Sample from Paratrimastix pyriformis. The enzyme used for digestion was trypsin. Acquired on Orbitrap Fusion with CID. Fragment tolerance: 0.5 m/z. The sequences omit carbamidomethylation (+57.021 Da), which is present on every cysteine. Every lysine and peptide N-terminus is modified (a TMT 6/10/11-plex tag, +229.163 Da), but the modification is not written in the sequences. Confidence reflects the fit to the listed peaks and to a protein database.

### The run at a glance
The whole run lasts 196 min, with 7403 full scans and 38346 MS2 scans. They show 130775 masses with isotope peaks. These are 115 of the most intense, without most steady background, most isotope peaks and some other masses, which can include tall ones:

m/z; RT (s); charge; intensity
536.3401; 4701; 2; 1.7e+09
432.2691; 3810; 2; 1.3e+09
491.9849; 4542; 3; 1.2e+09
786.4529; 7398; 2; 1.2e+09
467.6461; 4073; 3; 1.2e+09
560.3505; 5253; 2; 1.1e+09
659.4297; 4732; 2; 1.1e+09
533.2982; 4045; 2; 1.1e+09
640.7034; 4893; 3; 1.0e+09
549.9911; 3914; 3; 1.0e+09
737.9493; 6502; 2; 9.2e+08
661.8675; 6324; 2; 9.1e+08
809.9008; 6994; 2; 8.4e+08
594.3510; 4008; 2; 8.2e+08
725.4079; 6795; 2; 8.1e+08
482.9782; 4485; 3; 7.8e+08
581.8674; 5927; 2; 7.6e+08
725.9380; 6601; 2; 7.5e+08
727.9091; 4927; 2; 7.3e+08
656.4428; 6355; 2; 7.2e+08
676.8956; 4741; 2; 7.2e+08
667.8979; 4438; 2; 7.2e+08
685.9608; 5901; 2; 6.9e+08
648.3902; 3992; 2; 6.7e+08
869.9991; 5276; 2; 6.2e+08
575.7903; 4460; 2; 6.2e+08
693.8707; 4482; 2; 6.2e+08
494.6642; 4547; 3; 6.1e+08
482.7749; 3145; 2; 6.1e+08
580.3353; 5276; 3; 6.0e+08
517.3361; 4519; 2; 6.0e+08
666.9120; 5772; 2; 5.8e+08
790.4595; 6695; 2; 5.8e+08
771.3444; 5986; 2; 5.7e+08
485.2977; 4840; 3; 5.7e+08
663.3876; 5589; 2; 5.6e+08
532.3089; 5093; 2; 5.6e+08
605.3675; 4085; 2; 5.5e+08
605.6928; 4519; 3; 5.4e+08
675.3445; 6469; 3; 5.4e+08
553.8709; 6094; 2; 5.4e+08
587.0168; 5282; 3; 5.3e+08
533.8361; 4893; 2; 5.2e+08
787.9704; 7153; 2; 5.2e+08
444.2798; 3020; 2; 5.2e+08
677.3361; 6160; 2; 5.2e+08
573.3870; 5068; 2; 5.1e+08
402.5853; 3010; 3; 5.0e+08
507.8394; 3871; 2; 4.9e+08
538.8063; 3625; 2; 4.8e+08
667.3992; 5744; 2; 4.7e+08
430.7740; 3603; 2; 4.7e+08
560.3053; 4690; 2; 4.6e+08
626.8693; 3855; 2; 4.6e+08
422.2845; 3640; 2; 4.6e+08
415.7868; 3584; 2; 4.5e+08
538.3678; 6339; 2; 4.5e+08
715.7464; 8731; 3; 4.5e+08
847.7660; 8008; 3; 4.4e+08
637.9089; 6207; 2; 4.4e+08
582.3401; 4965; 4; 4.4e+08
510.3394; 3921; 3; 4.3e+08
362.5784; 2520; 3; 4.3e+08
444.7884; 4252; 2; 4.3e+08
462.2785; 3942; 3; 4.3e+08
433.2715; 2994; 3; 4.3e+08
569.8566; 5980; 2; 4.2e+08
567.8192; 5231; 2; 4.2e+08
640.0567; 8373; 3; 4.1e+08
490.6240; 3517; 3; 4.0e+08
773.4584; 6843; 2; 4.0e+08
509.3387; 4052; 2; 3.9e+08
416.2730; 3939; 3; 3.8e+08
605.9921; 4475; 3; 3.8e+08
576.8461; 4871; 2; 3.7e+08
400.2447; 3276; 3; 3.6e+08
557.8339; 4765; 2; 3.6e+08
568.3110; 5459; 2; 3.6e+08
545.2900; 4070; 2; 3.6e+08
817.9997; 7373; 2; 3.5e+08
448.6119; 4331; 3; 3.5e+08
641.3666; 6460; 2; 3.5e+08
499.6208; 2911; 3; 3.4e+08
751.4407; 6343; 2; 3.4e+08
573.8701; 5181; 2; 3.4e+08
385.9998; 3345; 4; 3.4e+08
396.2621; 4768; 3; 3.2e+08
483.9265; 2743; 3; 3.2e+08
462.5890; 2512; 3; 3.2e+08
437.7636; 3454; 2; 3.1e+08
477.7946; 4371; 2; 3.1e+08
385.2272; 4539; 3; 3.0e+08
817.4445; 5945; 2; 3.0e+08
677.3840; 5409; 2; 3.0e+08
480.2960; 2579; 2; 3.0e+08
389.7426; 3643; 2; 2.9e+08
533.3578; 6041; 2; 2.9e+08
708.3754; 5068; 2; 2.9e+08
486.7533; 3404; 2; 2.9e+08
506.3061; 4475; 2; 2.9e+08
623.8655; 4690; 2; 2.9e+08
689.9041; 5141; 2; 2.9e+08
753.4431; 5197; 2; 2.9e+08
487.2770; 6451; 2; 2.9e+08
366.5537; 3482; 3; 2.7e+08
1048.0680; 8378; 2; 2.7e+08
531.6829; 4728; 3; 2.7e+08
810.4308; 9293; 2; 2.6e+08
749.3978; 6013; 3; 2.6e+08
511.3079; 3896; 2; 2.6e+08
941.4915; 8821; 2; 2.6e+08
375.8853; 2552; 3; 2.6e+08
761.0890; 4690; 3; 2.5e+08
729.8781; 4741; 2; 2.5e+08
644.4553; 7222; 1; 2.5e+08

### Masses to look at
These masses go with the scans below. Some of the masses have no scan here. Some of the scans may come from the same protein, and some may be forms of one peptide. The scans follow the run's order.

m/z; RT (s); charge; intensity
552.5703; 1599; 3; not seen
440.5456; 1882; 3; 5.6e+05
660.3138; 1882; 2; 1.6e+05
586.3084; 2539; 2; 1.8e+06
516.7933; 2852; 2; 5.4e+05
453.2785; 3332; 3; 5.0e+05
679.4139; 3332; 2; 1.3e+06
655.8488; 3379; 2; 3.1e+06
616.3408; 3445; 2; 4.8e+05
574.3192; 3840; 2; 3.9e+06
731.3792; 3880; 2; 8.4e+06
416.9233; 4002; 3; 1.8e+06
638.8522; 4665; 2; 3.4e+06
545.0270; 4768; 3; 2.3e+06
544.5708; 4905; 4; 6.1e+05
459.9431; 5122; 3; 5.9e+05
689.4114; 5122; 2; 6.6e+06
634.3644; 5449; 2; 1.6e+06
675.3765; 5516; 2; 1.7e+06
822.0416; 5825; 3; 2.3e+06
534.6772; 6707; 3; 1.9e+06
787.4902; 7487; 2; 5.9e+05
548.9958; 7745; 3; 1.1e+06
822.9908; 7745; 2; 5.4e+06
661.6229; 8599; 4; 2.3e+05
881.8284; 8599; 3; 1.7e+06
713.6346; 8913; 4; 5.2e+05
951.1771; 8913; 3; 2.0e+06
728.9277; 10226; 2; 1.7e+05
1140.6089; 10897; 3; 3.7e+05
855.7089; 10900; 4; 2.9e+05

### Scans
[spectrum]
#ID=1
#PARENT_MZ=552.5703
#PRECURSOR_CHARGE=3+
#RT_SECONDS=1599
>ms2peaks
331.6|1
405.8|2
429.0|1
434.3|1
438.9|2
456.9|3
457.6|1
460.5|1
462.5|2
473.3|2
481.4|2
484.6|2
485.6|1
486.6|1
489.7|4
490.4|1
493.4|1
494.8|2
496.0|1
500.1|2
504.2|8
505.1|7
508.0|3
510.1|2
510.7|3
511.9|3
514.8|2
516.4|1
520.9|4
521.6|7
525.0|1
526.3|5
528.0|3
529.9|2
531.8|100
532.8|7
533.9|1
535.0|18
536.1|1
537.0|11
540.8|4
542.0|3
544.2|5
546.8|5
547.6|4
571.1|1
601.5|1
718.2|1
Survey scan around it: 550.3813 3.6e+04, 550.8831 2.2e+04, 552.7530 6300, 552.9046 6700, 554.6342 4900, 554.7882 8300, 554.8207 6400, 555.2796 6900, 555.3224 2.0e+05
Interpretation: no peptide assigned

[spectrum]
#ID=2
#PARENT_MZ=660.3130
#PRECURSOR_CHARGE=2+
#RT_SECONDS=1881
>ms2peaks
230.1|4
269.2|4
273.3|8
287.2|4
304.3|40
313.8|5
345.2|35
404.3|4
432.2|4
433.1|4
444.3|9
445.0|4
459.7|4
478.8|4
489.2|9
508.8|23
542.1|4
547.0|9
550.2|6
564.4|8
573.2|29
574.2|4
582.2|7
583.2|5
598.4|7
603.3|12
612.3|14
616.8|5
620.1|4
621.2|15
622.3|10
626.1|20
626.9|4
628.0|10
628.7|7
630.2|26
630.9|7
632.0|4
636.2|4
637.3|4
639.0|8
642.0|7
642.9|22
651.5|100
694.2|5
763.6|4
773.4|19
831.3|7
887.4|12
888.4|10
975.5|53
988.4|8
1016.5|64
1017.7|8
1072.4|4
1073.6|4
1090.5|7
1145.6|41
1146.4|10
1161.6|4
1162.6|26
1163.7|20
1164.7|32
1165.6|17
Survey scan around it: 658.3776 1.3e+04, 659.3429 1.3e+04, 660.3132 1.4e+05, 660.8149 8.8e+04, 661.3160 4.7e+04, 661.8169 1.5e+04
Interpretation: DSGHFNEER
Estimated confidence: 99%
Other candidates: none found
Peak annotations:
mz,ion
651.5,precursor-18(2+)
1016.5,b7
975.5,y8
1145.6,b8
304.3,y2
345.2,b1
508.8,b7(2+)
773.4,b5
887.4,b6
489.2,b3
444.3,b6(2+)
1017.7,b7 M+1
988.4,a7
831.3,y6
694.2,y5
432.2,b2
433.1,y3
404.3,a2
287.2,y2-17

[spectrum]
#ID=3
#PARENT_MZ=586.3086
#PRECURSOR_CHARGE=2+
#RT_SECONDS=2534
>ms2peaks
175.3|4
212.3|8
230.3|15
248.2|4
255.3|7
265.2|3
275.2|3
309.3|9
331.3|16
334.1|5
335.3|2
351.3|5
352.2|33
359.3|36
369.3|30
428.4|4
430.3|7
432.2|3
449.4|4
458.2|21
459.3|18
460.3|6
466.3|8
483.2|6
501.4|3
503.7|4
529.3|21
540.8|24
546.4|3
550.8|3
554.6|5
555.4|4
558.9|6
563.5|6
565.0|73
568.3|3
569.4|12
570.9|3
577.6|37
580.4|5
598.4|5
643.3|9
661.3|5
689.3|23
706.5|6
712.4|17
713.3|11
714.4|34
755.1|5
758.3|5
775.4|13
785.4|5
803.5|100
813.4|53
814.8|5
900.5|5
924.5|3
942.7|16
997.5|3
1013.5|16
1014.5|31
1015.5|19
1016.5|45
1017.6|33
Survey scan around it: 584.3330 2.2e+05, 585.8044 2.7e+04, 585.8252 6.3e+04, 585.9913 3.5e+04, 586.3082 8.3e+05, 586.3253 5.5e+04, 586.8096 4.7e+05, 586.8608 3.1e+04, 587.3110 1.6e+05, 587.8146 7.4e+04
Interpretation: EVACNPPR
Estimated confidence: 99%
Other candidates: none found
Peak annotations:
mz,ion
803.5,b5
813.4,y7
577.6,precursor-18(2+)
359.3,b1
714.4,y6
352.2,y3-17
369.3,y3
689.3,b4
529.3,b3
458.2,b2
331.3,a1
643.3,y5
466.3,y4-17
430.3,a2
255.3,y2-17
785.4,b5-18
351.3,y3-18
900.5,b6
175.3,y1
501.4,a3
997.5,b7

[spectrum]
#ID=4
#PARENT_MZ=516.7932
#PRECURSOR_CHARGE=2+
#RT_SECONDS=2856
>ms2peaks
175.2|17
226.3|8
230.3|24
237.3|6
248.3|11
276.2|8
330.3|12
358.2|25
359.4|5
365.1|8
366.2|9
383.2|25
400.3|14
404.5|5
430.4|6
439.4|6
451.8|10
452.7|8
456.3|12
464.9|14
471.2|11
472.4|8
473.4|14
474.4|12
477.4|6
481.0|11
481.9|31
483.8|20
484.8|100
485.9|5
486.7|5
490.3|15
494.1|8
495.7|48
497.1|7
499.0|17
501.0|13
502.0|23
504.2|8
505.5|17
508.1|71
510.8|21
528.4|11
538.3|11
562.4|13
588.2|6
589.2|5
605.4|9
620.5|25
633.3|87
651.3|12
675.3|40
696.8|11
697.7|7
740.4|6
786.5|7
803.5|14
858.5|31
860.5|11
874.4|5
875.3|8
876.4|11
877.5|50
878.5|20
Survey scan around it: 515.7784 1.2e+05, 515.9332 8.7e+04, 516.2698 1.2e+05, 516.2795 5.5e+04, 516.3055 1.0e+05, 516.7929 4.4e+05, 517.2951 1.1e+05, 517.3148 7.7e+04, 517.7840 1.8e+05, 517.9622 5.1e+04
Interpretation: QFGAPQR
Estimated confidence: 70%
Other candidates: none found
Peak annotations:
mz,ion
633.3,b4
508.1,precursor-18(2+)
675.3,y6
858.5,b6
383.2,y3-17
358.2,b1
175.2,y1
400.3,y3
562.4,b3
330.3,a1
528.4,y5
471.2,y4
605.4,a4
477.4,a2
359.4,b1 M+1

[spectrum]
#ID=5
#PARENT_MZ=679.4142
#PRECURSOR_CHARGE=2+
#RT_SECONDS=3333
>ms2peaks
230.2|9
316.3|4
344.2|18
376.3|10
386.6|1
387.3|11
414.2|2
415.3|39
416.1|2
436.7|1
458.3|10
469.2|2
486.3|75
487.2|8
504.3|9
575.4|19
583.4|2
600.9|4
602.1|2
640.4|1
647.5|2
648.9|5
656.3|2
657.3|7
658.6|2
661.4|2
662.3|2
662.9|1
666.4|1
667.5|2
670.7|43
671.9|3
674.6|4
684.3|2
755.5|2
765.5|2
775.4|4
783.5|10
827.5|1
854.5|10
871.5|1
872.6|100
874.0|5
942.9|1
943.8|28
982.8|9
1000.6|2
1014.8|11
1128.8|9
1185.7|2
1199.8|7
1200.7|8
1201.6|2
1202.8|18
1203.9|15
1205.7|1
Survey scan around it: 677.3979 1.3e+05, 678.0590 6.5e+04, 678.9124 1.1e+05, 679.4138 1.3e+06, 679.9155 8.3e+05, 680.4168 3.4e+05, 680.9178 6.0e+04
Interpretation: NAAPTVAQK
Estimated confidence: 99%
Other candidates: none found
Peak annotations:
mz,ion
872.6,y6
486.3,b3
670.7,precursor-18(2+)
415.3,b2
575.4,y3
344.2,b1
1014.8,y8
387.3,a2
854.5,b7
376.3,y1
458.3,a3
783.5,b6
504.3,y2
982.8,b8
487.2,b3 M+1
657.3,y4-17
674.6,y4
775.4,y5
316.3,a1
755.5,a6
684.3,b5
469.2,b3-17
765.5,b6-18
416.1,b2 M+1
583.4,b4
666.4,b5-18

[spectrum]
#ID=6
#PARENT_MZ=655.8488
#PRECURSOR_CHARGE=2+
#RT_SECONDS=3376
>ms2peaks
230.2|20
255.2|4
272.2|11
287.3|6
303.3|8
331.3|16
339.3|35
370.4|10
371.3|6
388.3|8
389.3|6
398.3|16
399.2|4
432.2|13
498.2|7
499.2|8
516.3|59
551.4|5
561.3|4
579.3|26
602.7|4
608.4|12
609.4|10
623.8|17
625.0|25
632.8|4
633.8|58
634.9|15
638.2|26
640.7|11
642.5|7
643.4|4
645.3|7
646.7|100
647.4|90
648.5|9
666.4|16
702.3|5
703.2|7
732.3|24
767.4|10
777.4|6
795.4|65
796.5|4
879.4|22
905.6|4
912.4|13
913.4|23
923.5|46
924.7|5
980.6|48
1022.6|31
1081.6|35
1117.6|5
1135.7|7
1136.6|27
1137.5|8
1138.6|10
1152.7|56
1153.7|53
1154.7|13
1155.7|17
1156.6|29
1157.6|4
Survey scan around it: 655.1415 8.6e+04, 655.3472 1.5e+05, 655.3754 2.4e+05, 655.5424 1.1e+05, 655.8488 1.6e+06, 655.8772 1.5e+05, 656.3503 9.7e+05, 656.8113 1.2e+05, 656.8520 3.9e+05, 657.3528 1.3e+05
Interpretation: TTFSEQVNR
Estimated confidence: 99%
Other candidates: none found
Peak annotations:
mz,ion
646.7,precursor-18(2+)
795.4,b5
516.3,y4
980.6,y8
923.5,b6
1022.6,b7
1136.6,b8
579.3,b3
732.3,y6
879.4,y7
331.3,b1
666.4,b4
432.2,b2
272.2,y2-17
767.4,a5
388.3,y3
499.2,y4-17
1137.5,b8 M+1
303.3,a1
645.3,y5
498.2,y4-18
777.4,b5-18
551.4,a3
905.6,b6-18
561.3,b3-18
796.5,b5 M+1

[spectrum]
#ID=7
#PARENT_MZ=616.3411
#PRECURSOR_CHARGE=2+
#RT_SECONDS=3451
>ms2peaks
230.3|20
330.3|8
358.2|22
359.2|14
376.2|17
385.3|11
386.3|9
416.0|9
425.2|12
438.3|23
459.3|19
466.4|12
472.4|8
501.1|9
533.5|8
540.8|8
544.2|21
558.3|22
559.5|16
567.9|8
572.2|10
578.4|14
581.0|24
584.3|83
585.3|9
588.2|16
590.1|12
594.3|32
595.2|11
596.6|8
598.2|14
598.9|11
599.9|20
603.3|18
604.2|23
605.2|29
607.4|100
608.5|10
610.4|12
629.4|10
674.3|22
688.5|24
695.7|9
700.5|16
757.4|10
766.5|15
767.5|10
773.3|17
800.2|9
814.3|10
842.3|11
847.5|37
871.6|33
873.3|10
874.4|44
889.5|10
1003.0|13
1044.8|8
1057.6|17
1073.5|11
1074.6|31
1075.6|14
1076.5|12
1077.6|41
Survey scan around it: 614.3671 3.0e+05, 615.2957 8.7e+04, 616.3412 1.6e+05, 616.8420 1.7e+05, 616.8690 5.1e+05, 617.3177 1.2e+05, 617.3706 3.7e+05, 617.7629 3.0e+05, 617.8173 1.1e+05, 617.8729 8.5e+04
Interpretation: QTVAAGGGWR
Estimated confidence: 99%
Other candidates: none found
Peak annotations:
mz,ion
607.4,precursor-18(2+)
874.4,y9
871.6,b8
558.3,b3
358.2,b1
674.3,y7
459.3,b2
603.3,y6
773.3,y8
1057.6,b9
700.5,b5
629.4,b4
757.4,b6
330.3,a1

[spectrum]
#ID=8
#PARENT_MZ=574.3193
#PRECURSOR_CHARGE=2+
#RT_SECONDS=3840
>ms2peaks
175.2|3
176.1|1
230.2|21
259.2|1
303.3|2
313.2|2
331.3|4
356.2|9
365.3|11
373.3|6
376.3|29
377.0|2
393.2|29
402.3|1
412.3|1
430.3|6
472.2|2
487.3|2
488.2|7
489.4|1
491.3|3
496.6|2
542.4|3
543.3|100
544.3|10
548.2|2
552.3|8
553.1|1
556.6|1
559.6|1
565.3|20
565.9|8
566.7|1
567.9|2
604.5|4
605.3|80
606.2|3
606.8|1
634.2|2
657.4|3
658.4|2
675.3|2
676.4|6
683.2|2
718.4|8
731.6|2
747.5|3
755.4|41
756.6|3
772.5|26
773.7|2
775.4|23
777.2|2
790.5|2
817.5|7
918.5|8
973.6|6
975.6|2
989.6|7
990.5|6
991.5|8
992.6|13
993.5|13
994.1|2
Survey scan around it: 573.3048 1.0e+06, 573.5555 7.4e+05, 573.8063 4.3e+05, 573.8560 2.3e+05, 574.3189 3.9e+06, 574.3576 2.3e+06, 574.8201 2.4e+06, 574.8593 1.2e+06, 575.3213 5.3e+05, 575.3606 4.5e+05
Interpretation: YPDAVPTR
Estimated confidence: 99%
Other candidates: none found
Peak annotations:
mz,ion
543.3,y5
605.3,b3
755.4,y7
393.2,b1
775.4,b5
565.3,precursor-18(2+)
365.3,a1
544.3,y5 M+1
356.2,y3-17
373.3,y3
973.6,b7
676.4,b4
606.2,b3 M+1
747.5,a5
756.6,y7 M+1
175.2,y1

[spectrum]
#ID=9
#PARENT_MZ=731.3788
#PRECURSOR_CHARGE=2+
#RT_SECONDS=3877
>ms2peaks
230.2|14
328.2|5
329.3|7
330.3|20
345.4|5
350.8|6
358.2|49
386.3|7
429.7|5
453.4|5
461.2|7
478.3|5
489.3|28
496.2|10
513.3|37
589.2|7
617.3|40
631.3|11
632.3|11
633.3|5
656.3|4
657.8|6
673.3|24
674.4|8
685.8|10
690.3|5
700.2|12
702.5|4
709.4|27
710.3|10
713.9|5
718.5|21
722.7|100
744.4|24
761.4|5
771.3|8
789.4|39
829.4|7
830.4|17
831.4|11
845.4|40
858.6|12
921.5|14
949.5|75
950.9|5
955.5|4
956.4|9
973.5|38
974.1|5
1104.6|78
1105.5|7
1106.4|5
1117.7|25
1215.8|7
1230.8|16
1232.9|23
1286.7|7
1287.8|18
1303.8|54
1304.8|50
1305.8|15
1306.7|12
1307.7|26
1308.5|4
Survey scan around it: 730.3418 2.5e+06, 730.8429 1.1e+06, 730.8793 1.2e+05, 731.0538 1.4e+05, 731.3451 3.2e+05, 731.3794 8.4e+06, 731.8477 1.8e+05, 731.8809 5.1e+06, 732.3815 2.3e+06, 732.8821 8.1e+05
Interpretation: QMQTACPALGR
Estimated confidence: 99%
Other candidates: none found
Peak annotations:
mz,ion
722.7,precursor-18(2+)
1104.6,y10
949.5,b6
358.2,b1
617.3,b3
845.4,y8
789.4,b5
973.5,y9
513.3,y5
489.3,b2
1117.7,b8
673.3,y6
744.4,y7
718.5,b4
330.3,a1
1287.8,b10
1230.8,b9
921.5,a6
700.2,b4-18
496.2,y5-17
956.4,y9-17
674.4,y6 M+1
771.3,b5-18
461.2,a2
1105.5,y10 M+1
589.2,a3
345.4,y3
478.3,y9-18(2+)
761.4,a5
690.3,a4
328.2,y3-17
955.5,y9-18
656.3,y6-17

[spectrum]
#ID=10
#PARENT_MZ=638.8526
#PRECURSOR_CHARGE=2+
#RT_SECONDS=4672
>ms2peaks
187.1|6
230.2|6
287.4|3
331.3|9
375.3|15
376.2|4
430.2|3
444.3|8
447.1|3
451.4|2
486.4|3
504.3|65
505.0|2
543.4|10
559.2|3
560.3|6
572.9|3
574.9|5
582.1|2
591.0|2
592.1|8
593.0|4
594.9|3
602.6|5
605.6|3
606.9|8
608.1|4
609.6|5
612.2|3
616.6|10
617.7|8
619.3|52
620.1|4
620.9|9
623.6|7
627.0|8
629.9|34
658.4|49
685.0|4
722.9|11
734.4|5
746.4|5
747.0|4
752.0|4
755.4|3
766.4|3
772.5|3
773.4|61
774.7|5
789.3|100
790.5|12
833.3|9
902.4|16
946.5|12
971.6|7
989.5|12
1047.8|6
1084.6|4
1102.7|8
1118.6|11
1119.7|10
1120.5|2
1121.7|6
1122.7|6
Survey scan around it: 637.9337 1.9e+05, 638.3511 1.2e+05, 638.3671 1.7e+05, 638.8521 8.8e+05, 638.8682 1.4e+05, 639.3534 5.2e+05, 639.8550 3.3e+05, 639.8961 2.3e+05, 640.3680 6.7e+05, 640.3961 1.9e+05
Interpretation: TLVDDESLR
Estimated confidence: 99%
Other candidates: none found
Peak annotations:
mz,ion
504.3,y4
773.4,b5
619.3,y5
658.4,b4
629.9,precursor-18(2+)
902.4,b6
375.3,y3
946.5,y8
989.5,b7
543.4,b3
833.3,y7
331.3,b1
1102.7,b8
444.3,b2
971.6,b7-18
734.4,y6
1084.6,b8-18
376.2,y3 M+1
620.1,y5 M+1
755.4,b5-18

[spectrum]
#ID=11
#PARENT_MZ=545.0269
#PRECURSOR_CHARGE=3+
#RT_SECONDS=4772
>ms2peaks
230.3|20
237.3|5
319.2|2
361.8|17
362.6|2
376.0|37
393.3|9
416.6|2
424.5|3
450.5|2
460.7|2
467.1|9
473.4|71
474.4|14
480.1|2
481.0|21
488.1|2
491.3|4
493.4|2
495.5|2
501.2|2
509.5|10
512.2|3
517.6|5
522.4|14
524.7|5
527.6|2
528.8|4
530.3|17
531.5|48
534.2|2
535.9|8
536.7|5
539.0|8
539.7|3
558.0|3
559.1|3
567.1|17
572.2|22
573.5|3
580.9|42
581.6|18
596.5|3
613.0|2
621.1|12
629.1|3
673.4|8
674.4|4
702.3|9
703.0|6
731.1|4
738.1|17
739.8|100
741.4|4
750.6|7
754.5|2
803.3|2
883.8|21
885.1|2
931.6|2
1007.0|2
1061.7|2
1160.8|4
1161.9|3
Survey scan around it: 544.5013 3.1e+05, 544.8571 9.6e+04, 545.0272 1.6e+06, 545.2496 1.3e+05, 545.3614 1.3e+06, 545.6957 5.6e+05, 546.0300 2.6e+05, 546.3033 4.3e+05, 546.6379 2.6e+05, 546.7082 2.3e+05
Interpretation: YKPLTVPK
Estimated confidence: 99%
Other candidates: none found
Peak annotations:
mz,ion
473.4,y2
531.5,b5(2+)
580.9,b6(2+)
376.0,b2(2+) or y1
572.2,y3 or b6-18(2+)
883.8,y6
481.0,b4(2+)
474.4,y2 M+1
522.4,b5-18(2+)
393.3,b1
673.4,y4
750.6,b2
237.3,y2(2+)
1160.8,b6
674.4,y4 M+1
1161.9,b6 M+1
424.5,b3(2+)
1061.7,b5

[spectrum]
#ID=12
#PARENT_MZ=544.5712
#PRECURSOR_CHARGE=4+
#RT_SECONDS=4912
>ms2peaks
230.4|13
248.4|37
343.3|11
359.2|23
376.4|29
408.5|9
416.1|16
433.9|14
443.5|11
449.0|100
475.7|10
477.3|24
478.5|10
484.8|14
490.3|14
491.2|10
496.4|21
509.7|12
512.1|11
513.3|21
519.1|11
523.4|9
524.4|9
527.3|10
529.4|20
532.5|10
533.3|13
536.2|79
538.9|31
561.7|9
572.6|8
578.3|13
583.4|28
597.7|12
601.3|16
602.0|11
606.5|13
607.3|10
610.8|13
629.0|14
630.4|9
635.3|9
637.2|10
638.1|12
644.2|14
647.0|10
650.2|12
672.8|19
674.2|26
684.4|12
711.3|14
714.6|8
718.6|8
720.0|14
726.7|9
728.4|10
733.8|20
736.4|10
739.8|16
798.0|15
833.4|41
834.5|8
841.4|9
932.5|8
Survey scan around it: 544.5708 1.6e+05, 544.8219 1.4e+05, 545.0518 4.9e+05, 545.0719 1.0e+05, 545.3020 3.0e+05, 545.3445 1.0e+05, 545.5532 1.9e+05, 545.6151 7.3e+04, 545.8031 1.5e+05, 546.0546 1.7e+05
Interpretation: none found

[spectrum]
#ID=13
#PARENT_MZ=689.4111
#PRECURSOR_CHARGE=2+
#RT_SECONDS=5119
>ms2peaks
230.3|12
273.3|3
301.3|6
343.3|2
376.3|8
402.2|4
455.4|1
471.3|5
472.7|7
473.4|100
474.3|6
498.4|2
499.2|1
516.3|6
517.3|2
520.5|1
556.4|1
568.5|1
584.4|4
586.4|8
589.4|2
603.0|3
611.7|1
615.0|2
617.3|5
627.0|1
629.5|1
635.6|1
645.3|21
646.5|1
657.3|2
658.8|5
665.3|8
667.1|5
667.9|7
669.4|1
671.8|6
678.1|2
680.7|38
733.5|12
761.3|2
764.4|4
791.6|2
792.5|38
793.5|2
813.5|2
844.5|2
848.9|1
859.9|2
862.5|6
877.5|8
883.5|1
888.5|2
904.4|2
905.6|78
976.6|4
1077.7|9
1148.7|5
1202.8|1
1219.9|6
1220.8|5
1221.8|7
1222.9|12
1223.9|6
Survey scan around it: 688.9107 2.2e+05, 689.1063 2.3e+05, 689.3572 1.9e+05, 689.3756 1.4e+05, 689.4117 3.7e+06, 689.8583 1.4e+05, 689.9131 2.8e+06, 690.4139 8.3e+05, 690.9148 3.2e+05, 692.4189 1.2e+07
Interpretation: ATNEFIPK
Estimated confidence: 99%
Other candidates: none found
Peak annotations:
mz,ion
473.4,y2
905.6,b6
792.5,b5
680.7,precursor-18(2+)
645.3,b4
733.5,y4
1077.7,y7
376.3,y1
586.4,y3
877.5,a6
301.3,b1
862.5,y5
474.3,y2 M+1
516.3,b3
617.3,a4
976.6,y6
402.2,b2
764.4,a5
273.3,a1
793.5,b5 M+1
844.5,y5-18
517.3,b3 M+1

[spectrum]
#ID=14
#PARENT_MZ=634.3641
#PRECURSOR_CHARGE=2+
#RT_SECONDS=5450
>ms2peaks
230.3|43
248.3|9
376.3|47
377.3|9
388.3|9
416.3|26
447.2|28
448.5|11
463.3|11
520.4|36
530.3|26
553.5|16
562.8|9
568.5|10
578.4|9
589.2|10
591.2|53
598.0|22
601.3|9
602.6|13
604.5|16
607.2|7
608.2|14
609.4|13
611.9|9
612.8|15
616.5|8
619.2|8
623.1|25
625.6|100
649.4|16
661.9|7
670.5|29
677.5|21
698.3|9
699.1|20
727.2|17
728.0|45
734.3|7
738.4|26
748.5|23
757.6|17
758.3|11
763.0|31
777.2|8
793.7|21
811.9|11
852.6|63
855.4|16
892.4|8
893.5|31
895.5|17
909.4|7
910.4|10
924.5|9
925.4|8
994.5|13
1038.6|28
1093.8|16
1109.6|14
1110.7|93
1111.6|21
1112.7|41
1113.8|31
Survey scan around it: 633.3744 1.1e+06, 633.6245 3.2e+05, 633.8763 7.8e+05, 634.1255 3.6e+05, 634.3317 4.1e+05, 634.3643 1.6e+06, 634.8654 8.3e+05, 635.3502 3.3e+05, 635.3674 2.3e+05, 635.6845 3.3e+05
Interpretation: NM[Oxidation]ASRSK
Estimated confidence: 85%
Other candidates: none found
Peak annotations:
mz,ion
625.6,precursor-18(2+)
376.3,y1
649.4,b4
463.3,y2 or a2
924.5,y6
377.3,y1 M+1
601.3,y3-18
892.4,b6
619.2,y3

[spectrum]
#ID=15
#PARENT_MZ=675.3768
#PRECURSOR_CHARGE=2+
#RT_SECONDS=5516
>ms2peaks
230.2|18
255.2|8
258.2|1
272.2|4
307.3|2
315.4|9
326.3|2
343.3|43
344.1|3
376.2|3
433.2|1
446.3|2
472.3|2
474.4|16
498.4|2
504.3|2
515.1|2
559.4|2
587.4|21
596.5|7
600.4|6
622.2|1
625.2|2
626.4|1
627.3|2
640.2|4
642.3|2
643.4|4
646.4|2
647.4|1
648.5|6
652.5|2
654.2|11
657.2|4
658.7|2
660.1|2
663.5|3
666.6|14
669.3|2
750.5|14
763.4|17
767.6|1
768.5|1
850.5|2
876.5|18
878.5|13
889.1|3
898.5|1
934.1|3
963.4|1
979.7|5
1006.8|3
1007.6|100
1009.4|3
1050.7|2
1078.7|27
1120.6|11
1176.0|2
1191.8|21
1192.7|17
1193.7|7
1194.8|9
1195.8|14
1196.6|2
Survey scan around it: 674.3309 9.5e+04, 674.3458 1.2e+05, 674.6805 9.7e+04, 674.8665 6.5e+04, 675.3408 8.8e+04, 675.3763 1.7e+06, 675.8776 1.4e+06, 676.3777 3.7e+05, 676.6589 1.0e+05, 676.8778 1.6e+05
Interpretation: IMLYQEAPR
Estimated confidence: 99%
Other candidates: none found
Peak annotations:
mz,ion
1007.6,y8 or b6
343.3,y3 or b1
1078.7,b7
587.4,b3
876.5,y7
763.4,y6
474.4,b2
750.5,b4
666.6,precursor-18(2+)
878.5,b5
315.4,a1
255.2,y2-17
600.4,y5
979.7,a6
272.2,y2
472.3,y4
559.4,a3
326.3,y3-17

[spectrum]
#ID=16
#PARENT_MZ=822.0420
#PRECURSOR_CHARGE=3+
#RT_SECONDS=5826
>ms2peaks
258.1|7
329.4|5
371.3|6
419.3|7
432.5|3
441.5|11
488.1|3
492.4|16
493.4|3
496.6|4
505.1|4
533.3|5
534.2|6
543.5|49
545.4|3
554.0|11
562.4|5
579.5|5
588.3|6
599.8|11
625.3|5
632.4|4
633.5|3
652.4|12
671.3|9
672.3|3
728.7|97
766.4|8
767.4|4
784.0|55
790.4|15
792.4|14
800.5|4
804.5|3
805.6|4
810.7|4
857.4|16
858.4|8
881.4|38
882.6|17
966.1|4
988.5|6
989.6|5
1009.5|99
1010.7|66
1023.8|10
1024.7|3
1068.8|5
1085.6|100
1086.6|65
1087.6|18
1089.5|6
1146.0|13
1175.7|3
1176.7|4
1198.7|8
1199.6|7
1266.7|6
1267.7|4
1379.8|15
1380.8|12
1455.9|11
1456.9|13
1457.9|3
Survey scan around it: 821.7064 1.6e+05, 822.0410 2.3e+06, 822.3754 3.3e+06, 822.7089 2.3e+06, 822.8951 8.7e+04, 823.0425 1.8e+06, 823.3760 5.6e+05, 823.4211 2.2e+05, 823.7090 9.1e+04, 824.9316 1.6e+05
Interpretation: VYCNDQPCLPMGEHDMLR
Estimated confidence: 99%
Other candidates: none found
Peak annotations:
mz,ion
1085.6,y9
1009.5,b6
728.7,y12(2+)
1010.7,b6 M+1
1086.6,y9 M+1
543.5,y9(2+)
881.4,b5
882.6,b5 M+1
492.4,b2
857.4,y7
1379.8,b9
792.4,y13(2+)
1456.9,y12 M+1
1380.8,b9 M+1
652.4,b3
1455.9,y12
441.5,b5(2+)
599.8,y10(2+)
554.0,b7(2+)
1023.8,b15(2+)
671.3,y5
858.4,y7 M+1
1198.7,y10
766.4,b4
419.3,y3
1199.6,y10 M+1
1266.7,b8
988.5,y8
1068.8,y17(2+)
329.4,b1
1267.7,b8 M+1
800.5,y6
767.4,b4 M+1
966.1,b14(2+)
493.4,b2 M+1
804.5,b11(2+)
672.3,y5 M+1

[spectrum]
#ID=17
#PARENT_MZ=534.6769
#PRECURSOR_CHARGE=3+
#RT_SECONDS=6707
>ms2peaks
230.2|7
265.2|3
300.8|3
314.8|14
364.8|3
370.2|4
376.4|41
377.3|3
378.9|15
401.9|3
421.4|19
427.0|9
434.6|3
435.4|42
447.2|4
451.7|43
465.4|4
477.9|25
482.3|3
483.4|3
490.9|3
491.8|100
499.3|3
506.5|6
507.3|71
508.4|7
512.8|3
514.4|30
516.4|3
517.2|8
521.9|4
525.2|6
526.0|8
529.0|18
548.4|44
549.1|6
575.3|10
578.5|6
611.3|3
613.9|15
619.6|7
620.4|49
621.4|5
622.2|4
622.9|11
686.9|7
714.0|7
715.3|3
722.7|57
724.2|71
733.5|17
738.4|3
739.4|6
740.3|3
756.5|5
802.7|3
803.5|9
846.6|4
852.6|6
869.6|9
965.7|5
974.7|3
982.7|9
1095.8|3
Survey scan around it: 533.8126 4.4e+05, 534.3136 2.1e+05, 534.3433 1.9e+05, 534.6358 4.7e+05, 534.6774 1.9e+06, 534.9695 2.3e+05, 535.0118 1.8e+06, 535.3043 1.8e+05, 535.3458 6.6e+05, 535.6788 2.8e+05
Interpretation: RLEQLLLMK
Estimated confidence: 99%
Other candidates: none found
Peak annotations:
mz,ion
491.8,b6(2+)
507.3,y2
620.4,y3
548.4,b7(2+)
435.4,b5(2+)
376.4,y1
529.0,precursor-18(3+)
733.5,y4
613.9,b8(2+)
378.9,b4(2+)
314.8,b3(2+)
869.6,b5
982.7,b6
508.4,y2 M+1
852.6,b5-17
756.5,b4
621.4,y3 M+1
965.7,b6-17
846.6,y5
974.7,y6
377.3,y1 M+1
499.3,b2
1095.8,b7

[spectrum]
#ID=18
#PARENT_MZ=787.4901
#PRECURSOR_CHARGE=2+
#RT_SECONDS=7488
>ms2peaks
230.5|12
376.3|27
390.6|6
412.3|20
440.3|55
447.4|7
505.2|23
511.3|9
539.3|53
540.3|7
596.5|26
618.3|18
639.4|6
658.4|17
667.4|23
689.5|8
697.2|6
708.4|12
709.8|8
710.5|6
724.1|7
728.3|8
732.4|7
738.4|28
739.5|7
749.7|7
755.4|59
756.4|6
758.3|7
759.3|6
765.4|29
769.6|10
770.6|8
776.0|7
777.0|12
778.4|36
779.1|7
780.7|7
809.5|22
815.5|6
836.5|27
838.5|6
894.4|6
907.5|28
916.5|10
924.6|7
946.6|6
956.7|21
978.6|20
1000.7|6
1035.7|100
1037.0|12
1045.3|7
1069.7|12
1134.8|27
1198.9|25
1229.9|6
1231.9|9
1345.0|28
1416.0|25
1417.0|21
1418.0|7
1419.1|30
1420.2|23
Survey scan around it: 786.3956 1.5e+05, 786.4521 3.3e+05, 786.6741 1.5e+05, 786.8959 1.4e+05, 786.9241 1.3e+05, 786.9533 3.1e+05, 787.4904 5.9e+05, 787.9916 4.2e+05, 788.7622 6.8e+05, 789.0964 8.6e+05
Interpretation: PLVGAAAFIEK
Estimated confidence: 99%
Other candidates: none found
Peak annotations:
mz,ion
1035.7,y8
440.3,b2
539.3,b3
778.4,precursor-18(2+)
765.4,y4
907.5,y6
738.4,b6
1134.8,y9
836.5,y5
376.3,y1
596.5,b4
1198.9,b10
505.2,y2
667.4,b5
809.5,b7
956.7,b8
978.6,y7
412.3,a2
618.3,y3
1069.7,b9
511.3,a3
540.3,b3 M+1
739.5,b6 M+1
639.4,a5
1229.9,y10-18

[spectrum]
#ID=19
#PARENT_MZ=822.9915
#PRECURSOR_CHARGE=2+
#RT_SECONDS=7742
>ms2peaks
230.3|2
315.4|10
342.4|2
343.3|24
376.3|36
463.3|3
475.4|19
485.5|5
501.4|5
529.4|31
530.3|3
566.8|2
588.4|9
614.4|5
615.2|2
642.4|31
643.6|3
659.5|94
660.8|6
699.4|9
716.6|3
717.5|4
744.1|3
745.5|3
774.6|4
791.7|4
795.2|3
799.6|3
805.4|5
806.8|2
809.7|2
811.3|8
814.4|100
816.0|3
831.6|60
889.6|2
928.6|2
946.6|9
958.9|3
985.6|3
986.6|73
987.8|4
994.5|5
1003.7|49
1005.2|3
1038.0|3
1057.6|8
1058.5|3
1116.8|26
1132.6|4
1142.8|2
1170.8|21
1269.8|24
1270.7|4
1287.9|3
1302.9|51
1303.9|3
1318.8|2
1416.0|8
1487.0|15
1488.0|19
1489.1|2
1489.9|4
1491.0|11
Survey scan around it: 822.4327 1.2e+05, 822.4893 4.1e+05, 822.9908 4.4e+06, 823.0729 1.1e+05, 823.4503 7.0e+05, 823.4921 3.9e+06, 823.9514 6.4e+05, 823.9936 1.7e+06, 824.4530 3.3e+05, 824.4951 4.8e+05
Interpretation: IWLGDGDALVK
Estimated confidence: 99%
Other candidates: none found
Peak annotations:
mz,ion
659.5,y4
986.6,b7
831.6,y6
1302.9,y10
1003.7,y8
376.3,y1
642.4,b3
529.4,b2
1116.8,y9
343.3,b1
1269.8,b10
1170.8,b9
475.4,y2
315.4,a1
588.4,y3
699.4,b4
946.6,y7
1057.6,b8
501.4,a2
774.6,y5
1270.7,b10 M+1
530.3,b2 M+1
1303.9,y10 M+1
985.6,y8-18
1058.5,b8 M+1
1142.8,a9
928.6,y7-18

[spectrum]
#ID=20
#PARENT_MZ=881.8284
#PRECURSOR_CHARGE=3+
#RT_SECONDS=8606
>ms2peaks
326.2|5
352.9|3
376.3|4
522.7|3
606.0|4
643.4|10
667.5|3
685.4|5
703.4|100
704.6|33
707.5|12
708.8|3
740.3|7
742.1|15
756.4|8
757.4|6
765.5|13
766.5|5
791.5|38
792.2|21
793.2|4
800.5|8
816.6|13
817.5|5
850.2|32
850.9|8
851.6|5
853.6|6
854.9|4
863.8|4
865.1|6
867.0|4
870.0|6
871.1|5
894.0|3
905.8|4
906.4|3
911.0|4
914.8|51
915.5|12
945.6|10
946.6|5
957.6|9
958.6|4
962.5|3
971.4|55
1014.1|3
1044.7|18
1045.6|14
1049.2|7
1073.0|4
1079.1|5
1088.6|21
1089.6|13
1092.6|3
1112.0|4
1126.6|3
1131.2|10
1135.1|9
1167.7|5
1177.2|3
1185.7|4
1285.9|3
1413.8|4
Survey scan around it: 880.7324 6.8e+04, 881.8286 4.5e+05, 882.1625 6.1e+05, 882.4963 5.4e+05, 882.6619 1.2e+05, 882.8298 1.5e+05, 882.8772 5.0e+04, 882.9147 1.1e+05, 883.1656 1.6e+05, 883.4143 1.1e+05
Interpretation: QLTALSNMPVESVVELPETK
Estimated confidence: 99%
Other candidates: none found
Peak annotations:
mz,ion
703.4,y4
971.4,b16(2+)
914.8,b15(2+)
791.5,b13-18(2+)
850.2,b14(2+)
1088.6,b8
1044.7,y7
742.1,b12-18(2+)
1045.6,y7 M+1
816.6,y5
1089.6,b8 M+1
707.5,b11(2+)
643.4,b4
945.6,y6
957.6,b7
800.5,b13(2+)
756.4,b5
817.5,y5 M+1
1167.7,b9-18
946.6,y6 M+1
685.4,y4-18
1185.7,b9
1413.8,b11
958.6,b7 M+1
376.3,y1

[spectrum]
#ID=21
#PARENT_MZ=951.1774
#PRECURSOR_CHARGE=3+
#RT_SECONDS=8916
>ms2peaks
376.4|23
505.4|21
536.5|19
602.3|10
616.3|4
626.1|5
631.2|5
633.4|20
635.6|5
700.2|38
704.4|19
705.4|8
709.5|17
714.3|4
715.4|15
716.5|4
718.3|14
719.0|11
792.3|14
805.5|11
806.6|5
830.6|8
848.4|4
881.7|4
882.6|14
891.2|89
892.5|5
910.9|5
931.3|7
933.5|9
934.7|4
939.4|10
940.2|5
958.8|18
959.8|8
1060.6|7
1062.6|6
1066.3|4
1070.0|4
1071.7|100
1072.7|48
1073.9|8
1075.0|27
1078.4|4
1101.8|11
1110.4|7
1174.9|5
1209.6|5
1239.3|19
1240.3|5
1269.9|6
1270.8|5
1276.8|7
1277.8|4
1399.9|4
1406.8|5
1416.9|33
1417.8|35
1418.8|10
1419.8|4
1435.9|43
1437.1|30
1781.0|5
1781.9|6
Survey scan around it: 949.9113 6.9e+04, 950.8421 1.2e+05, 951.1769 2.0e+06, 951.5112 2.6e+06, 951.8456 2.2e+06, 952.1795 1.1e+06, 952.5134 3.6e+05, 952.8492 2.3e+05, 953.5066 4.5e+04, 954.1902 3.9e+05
Interpretation: LSTAIDQLPTFPEFEQTAQEK
Estimated confidence: 99%
Other candidates: none found
Peak annotations:
mz,ion
1071.7,b8
891.2,y13(2+)
1072.7,b8 M+1
1435.9,y10
700.2,b11-18(2+)
1416.9,b11
1437.1,y10 M+1
1075.0,b17(2+)
376.4,y1
505.4,y2
633.4,y3
704.4,y4
536.5,b8(2+)
958.8,b7
715.4,b5
792.3,y11(2+)
718.3,y10(2+)
805.5,y5
602.3,b4
933.5,y6
959.8,b7 M+1
830.6,b6
705.4,y4 M+1
1110.4,b18(2+)
1781.9,y13 M+1
1269.9,b10
1062.6,y7
1209.6,y8
1781.0,y13
635.6,b10(2+)
806.6,y5 M+1
1270.8,b10 M+1
934.7,y6 M+1
1399.9,b11-17
616.3,y3-17
716.5,b5 M+1

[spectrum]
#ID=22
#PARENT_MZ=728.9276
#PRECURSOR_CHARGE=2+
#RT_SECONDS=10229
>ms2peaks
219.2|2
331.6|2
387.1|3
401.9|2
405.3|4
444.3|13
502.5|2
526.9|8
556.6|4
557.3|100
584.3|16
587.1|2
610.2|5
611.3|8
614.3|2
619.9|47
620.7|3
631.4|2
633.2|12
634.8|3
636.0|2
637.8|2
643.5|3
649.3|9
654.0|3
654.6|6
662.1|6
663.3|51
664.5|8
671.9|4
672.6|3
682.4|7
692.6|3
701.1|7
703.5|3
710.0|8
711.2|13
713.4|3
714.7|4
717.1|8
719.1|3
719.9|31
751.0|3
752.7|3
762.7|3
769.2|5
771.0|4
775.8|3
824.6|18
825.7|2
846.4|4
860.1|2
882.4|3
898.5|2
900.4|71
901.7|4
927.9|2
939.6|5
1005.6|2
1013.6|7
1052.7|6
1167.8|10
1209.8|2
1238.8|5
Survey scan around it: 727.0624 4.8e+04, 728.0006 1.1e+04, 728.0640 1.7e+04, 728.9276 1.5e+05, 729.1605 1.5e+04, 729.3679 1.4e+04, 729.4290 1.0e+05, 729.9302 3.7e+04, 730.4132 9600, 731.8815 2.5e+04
Interpretation: TIIPGIDLDASL
Estimated confidence: 99%
Other candidates: none found
Peak annotations:
mz,ion
557.3,b3
900.4,y9
719.9,precursor-18(2+)
824.6,b6
444.3,b2
711.2,b5
633.2,y6
1167.8,b9
1013.6,y10
654.6,b4
1052.7,b8
939.6,b7
1238.8,b10
405.3,y4
882.4,y9-18
387.1,y4-18
825.7,b6 M+1
219.2,y2

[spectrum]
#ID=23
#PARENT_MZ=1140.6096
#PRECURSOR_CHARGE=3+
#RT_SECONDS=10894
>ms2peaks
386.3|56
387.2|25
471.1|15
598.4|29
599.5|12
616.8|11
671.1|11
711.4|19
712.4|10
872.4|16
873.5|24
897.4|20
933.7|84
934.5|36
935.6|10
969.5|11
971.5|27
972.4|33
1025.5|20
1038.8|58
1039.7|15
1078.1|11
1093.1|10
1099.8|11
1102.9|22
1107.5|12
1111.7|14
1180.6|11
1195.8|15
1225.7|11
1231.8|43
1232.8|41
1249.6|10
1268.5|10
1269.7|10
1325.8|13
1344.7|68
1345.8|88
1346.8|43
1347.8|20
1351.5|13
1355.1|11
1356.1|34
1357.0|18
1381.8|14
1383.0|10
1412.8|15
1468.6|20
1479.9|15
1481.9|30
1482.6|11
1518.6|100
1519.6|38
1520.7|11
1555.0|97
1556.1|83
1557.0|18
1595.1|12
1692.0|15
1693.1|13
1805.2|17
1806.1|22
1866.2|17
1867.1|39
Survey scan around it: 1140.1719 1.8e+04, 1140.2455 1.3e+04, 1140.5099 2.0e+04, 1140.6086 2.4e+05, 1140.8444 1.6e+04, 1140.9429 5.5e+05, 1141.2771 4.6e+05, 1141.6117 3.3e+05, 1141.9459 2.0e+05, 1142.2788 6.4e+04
Interpretation: LEAEEAVMELPIPTGQSAEGLQWLLVNPR
Estimated confidence: 90%
Other candidates: none found
Peak annotations:
mz,ion
1555.0,b12
933.7,y17(2+)
1556.1,b12 M+1
1344.7,b10
1038.8,y19(2+)
386.3,y3
1231.8,b9
1232.8,b9 M+1
598.4,y5
971.5,b7
1102.9,b8
1468.6,b25(2+)
897.4,y7
1025.5,y8
711.4,y6
1866.2,y17
872.4,b6
1195.8,y10
599.5,y5 M+1
1355.1,b23(2+)
1482.6,y13
969.5,b16(2+)
712.4,y6 M+1

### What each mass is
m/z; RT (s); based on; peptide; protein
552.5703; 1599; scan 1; unknown; -
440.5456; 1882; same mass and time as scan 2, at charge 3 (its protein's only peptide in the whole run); DSGHFNEER; Cyclin fold protein (A0ABQ8URJ7) (rests on one peptide)
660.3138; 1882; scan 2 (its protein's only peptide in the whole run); DSGHFNEER; Cyclin fold protein (A0ABQ8URJ7) (rests on one peptide)
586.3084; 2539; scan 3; EVACNPPR; TatD-related DNase (A0ABQ8UGM0)
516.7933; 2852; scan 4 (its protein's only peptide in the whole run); QFGAPQR (uncertain); Smad nuclear-interacting protein 1 (A0ABQ8UBJ4), if the peptide is right (rests on one peptide)
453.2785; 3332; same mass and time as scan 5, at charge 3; NAAPTVAQK; TatD-related DNase (A0ABQ8UGM0)
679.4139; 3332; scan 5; NAAPTVAQK; TatD-related DNase (A0ABQ8UGM0)
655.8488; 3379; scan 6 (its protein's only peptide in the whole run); TTFSEQVNR; GPI-anchored wall transfer protein (A0ABQ8UJW0) (rests on one peptide)
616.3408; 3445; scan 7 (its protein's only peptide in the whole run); QTVAAGGGWR; Uncharacterized protein (A0ABQ8UFN7) (rests on one peptide)
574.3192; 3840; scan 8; YPDAVPTR; Aminopeptidase M1-D (A0ABQ8UFP6)
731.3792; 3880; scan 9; QMQTACPALGR; 2-methoxy-6-polyprenyl-1,4-benzoquinol methylase, mitochondrial (A0ABQ8U9K7)
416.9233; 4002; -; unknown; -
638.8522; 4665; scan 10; TLVDDESLR; CDK5 regulatory subunit-associated protein 3 (A0ABQ8UWW2)
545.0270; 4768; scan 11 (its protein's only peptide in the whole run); YKPLTVPK; Uncharacterized protein (A0ABQ8ULY8) (rests on one peptide)
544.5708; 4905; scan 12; unknown; -
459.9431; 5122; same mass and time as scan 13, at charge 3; ATNEFIPK; Casein kinase II subunit beta (A0ABQ8UD20)
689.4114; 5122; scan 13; ATNEFIPK; Casein kinase II subunit beta (A0ABQ8UD20)
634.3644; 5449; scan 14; NM[Oxidation]ASRSK; 2-methoxy-6-polyprenyl-1,4-benzoquinol methylase, mitochondrial (A0ABQ8U9K7)
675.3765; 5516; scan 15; IMLYQEAPR; TatD-related DNase (A0ABQ8UGM0)
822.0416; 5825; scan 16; VYCNDQPCLPMGEHDMLR; Casein kinase II subunit beta (A0ABQ8UD20)
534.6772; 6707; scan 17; RLEQLLLMK; CDK5 regulatory subunit-associated protein 3 (A0ABQ8UWW2)
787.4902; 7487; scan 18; PLVGAAAFIEK; TatD-related DNase (A0ABQ8UGM0)
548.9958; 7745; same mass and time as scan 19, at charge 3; IWLGDGDALVK; Uncharacterized protein (A0ABQ8UGT9)
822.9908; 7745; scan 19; IWLGDGDALVK; Uncharacterized protein (A0ABQ8UGT9)
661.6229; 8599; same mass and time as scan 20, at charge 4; QLTALSNMPVESVVELPETK; Aminopeptidase M1-D (A0ABQ8UFP6)
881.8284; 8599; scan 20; QLTALSNMPVESVVELPETK; Aminopeptidase M1-D (A0ABQ8UFP6)
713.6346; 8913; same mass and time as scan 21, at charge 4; LSTAIDQLPTFPEFEQTAQEK; CDK5 regulatory subunit-associated protein 3 (A0ABQ8UWW2)
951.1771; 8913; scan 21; LSTAIDQLPTFPEFEQTAQEK; CDK5 regulatory subunit-associated protein 3 (A0ABQ8UWW2)
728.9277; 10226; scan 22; TIIPGIDLDASL; Uncharacterized protein (A0ABQ8UGT9)
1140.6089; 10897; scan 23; LEAEEAVMELPIPTGQSAEGLQWLLVNPR; Aminopeptidase M1-D (A0ABQ8UFP6)
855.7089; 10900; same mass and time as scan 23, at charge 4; LEAEEAVMELPIPTGQSAEGLQWLLVNPR; Aminopeptidase M1-D (A0ABQ8UFP6)

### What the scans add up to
- Scans 3, 5, 15 and 18: 4 peptides of TatD-related DNase (PAPYR_7304, A0ABQ8UGM0). These scans cover residues 189-197, 398-405, 469-479 and 483-491 of its 1110 residues.
- Scans 8, 20 and 23: 3 peptides of Aminopeptidase M1-D (PAPYR_6207, A0ABQ8UFP6). These scans cover residues 222-241, 553-581 and 1005-1012 of its 1061 residues.
- Scans 9 and 14: 2 peptides of 2-methoxy-6-polyprenyl-1,4-benzoquinol methylase, mitochondrial (PAPYR_10010, A0ABQ8U9K7). These scans cover residues 162-172 and 201-207 of its 305 residues.
- Scans 10, 17 and 21: 3 peptides of CDK5 regulatory subunit-associated protein 3 (PAPYR_170, A0ABQ8UWW2). These scans cover residues 58-78, 214-222 and 476-484 of its 568 residues.
- Scans 13 and 16: 2 peptides of Casein kinase II subunit beta (PAPYR_7441, A0ABQ8UD20). These scans cover residues 128-145 and 195-202 of its 347 residues.
- Scans 19 and 22: 2 peptides of Uncharacterized protein (PAPYR_8117, A0ABQ8UGT9). These scans cover residues 425-436 and 536-546 of its 574 residues.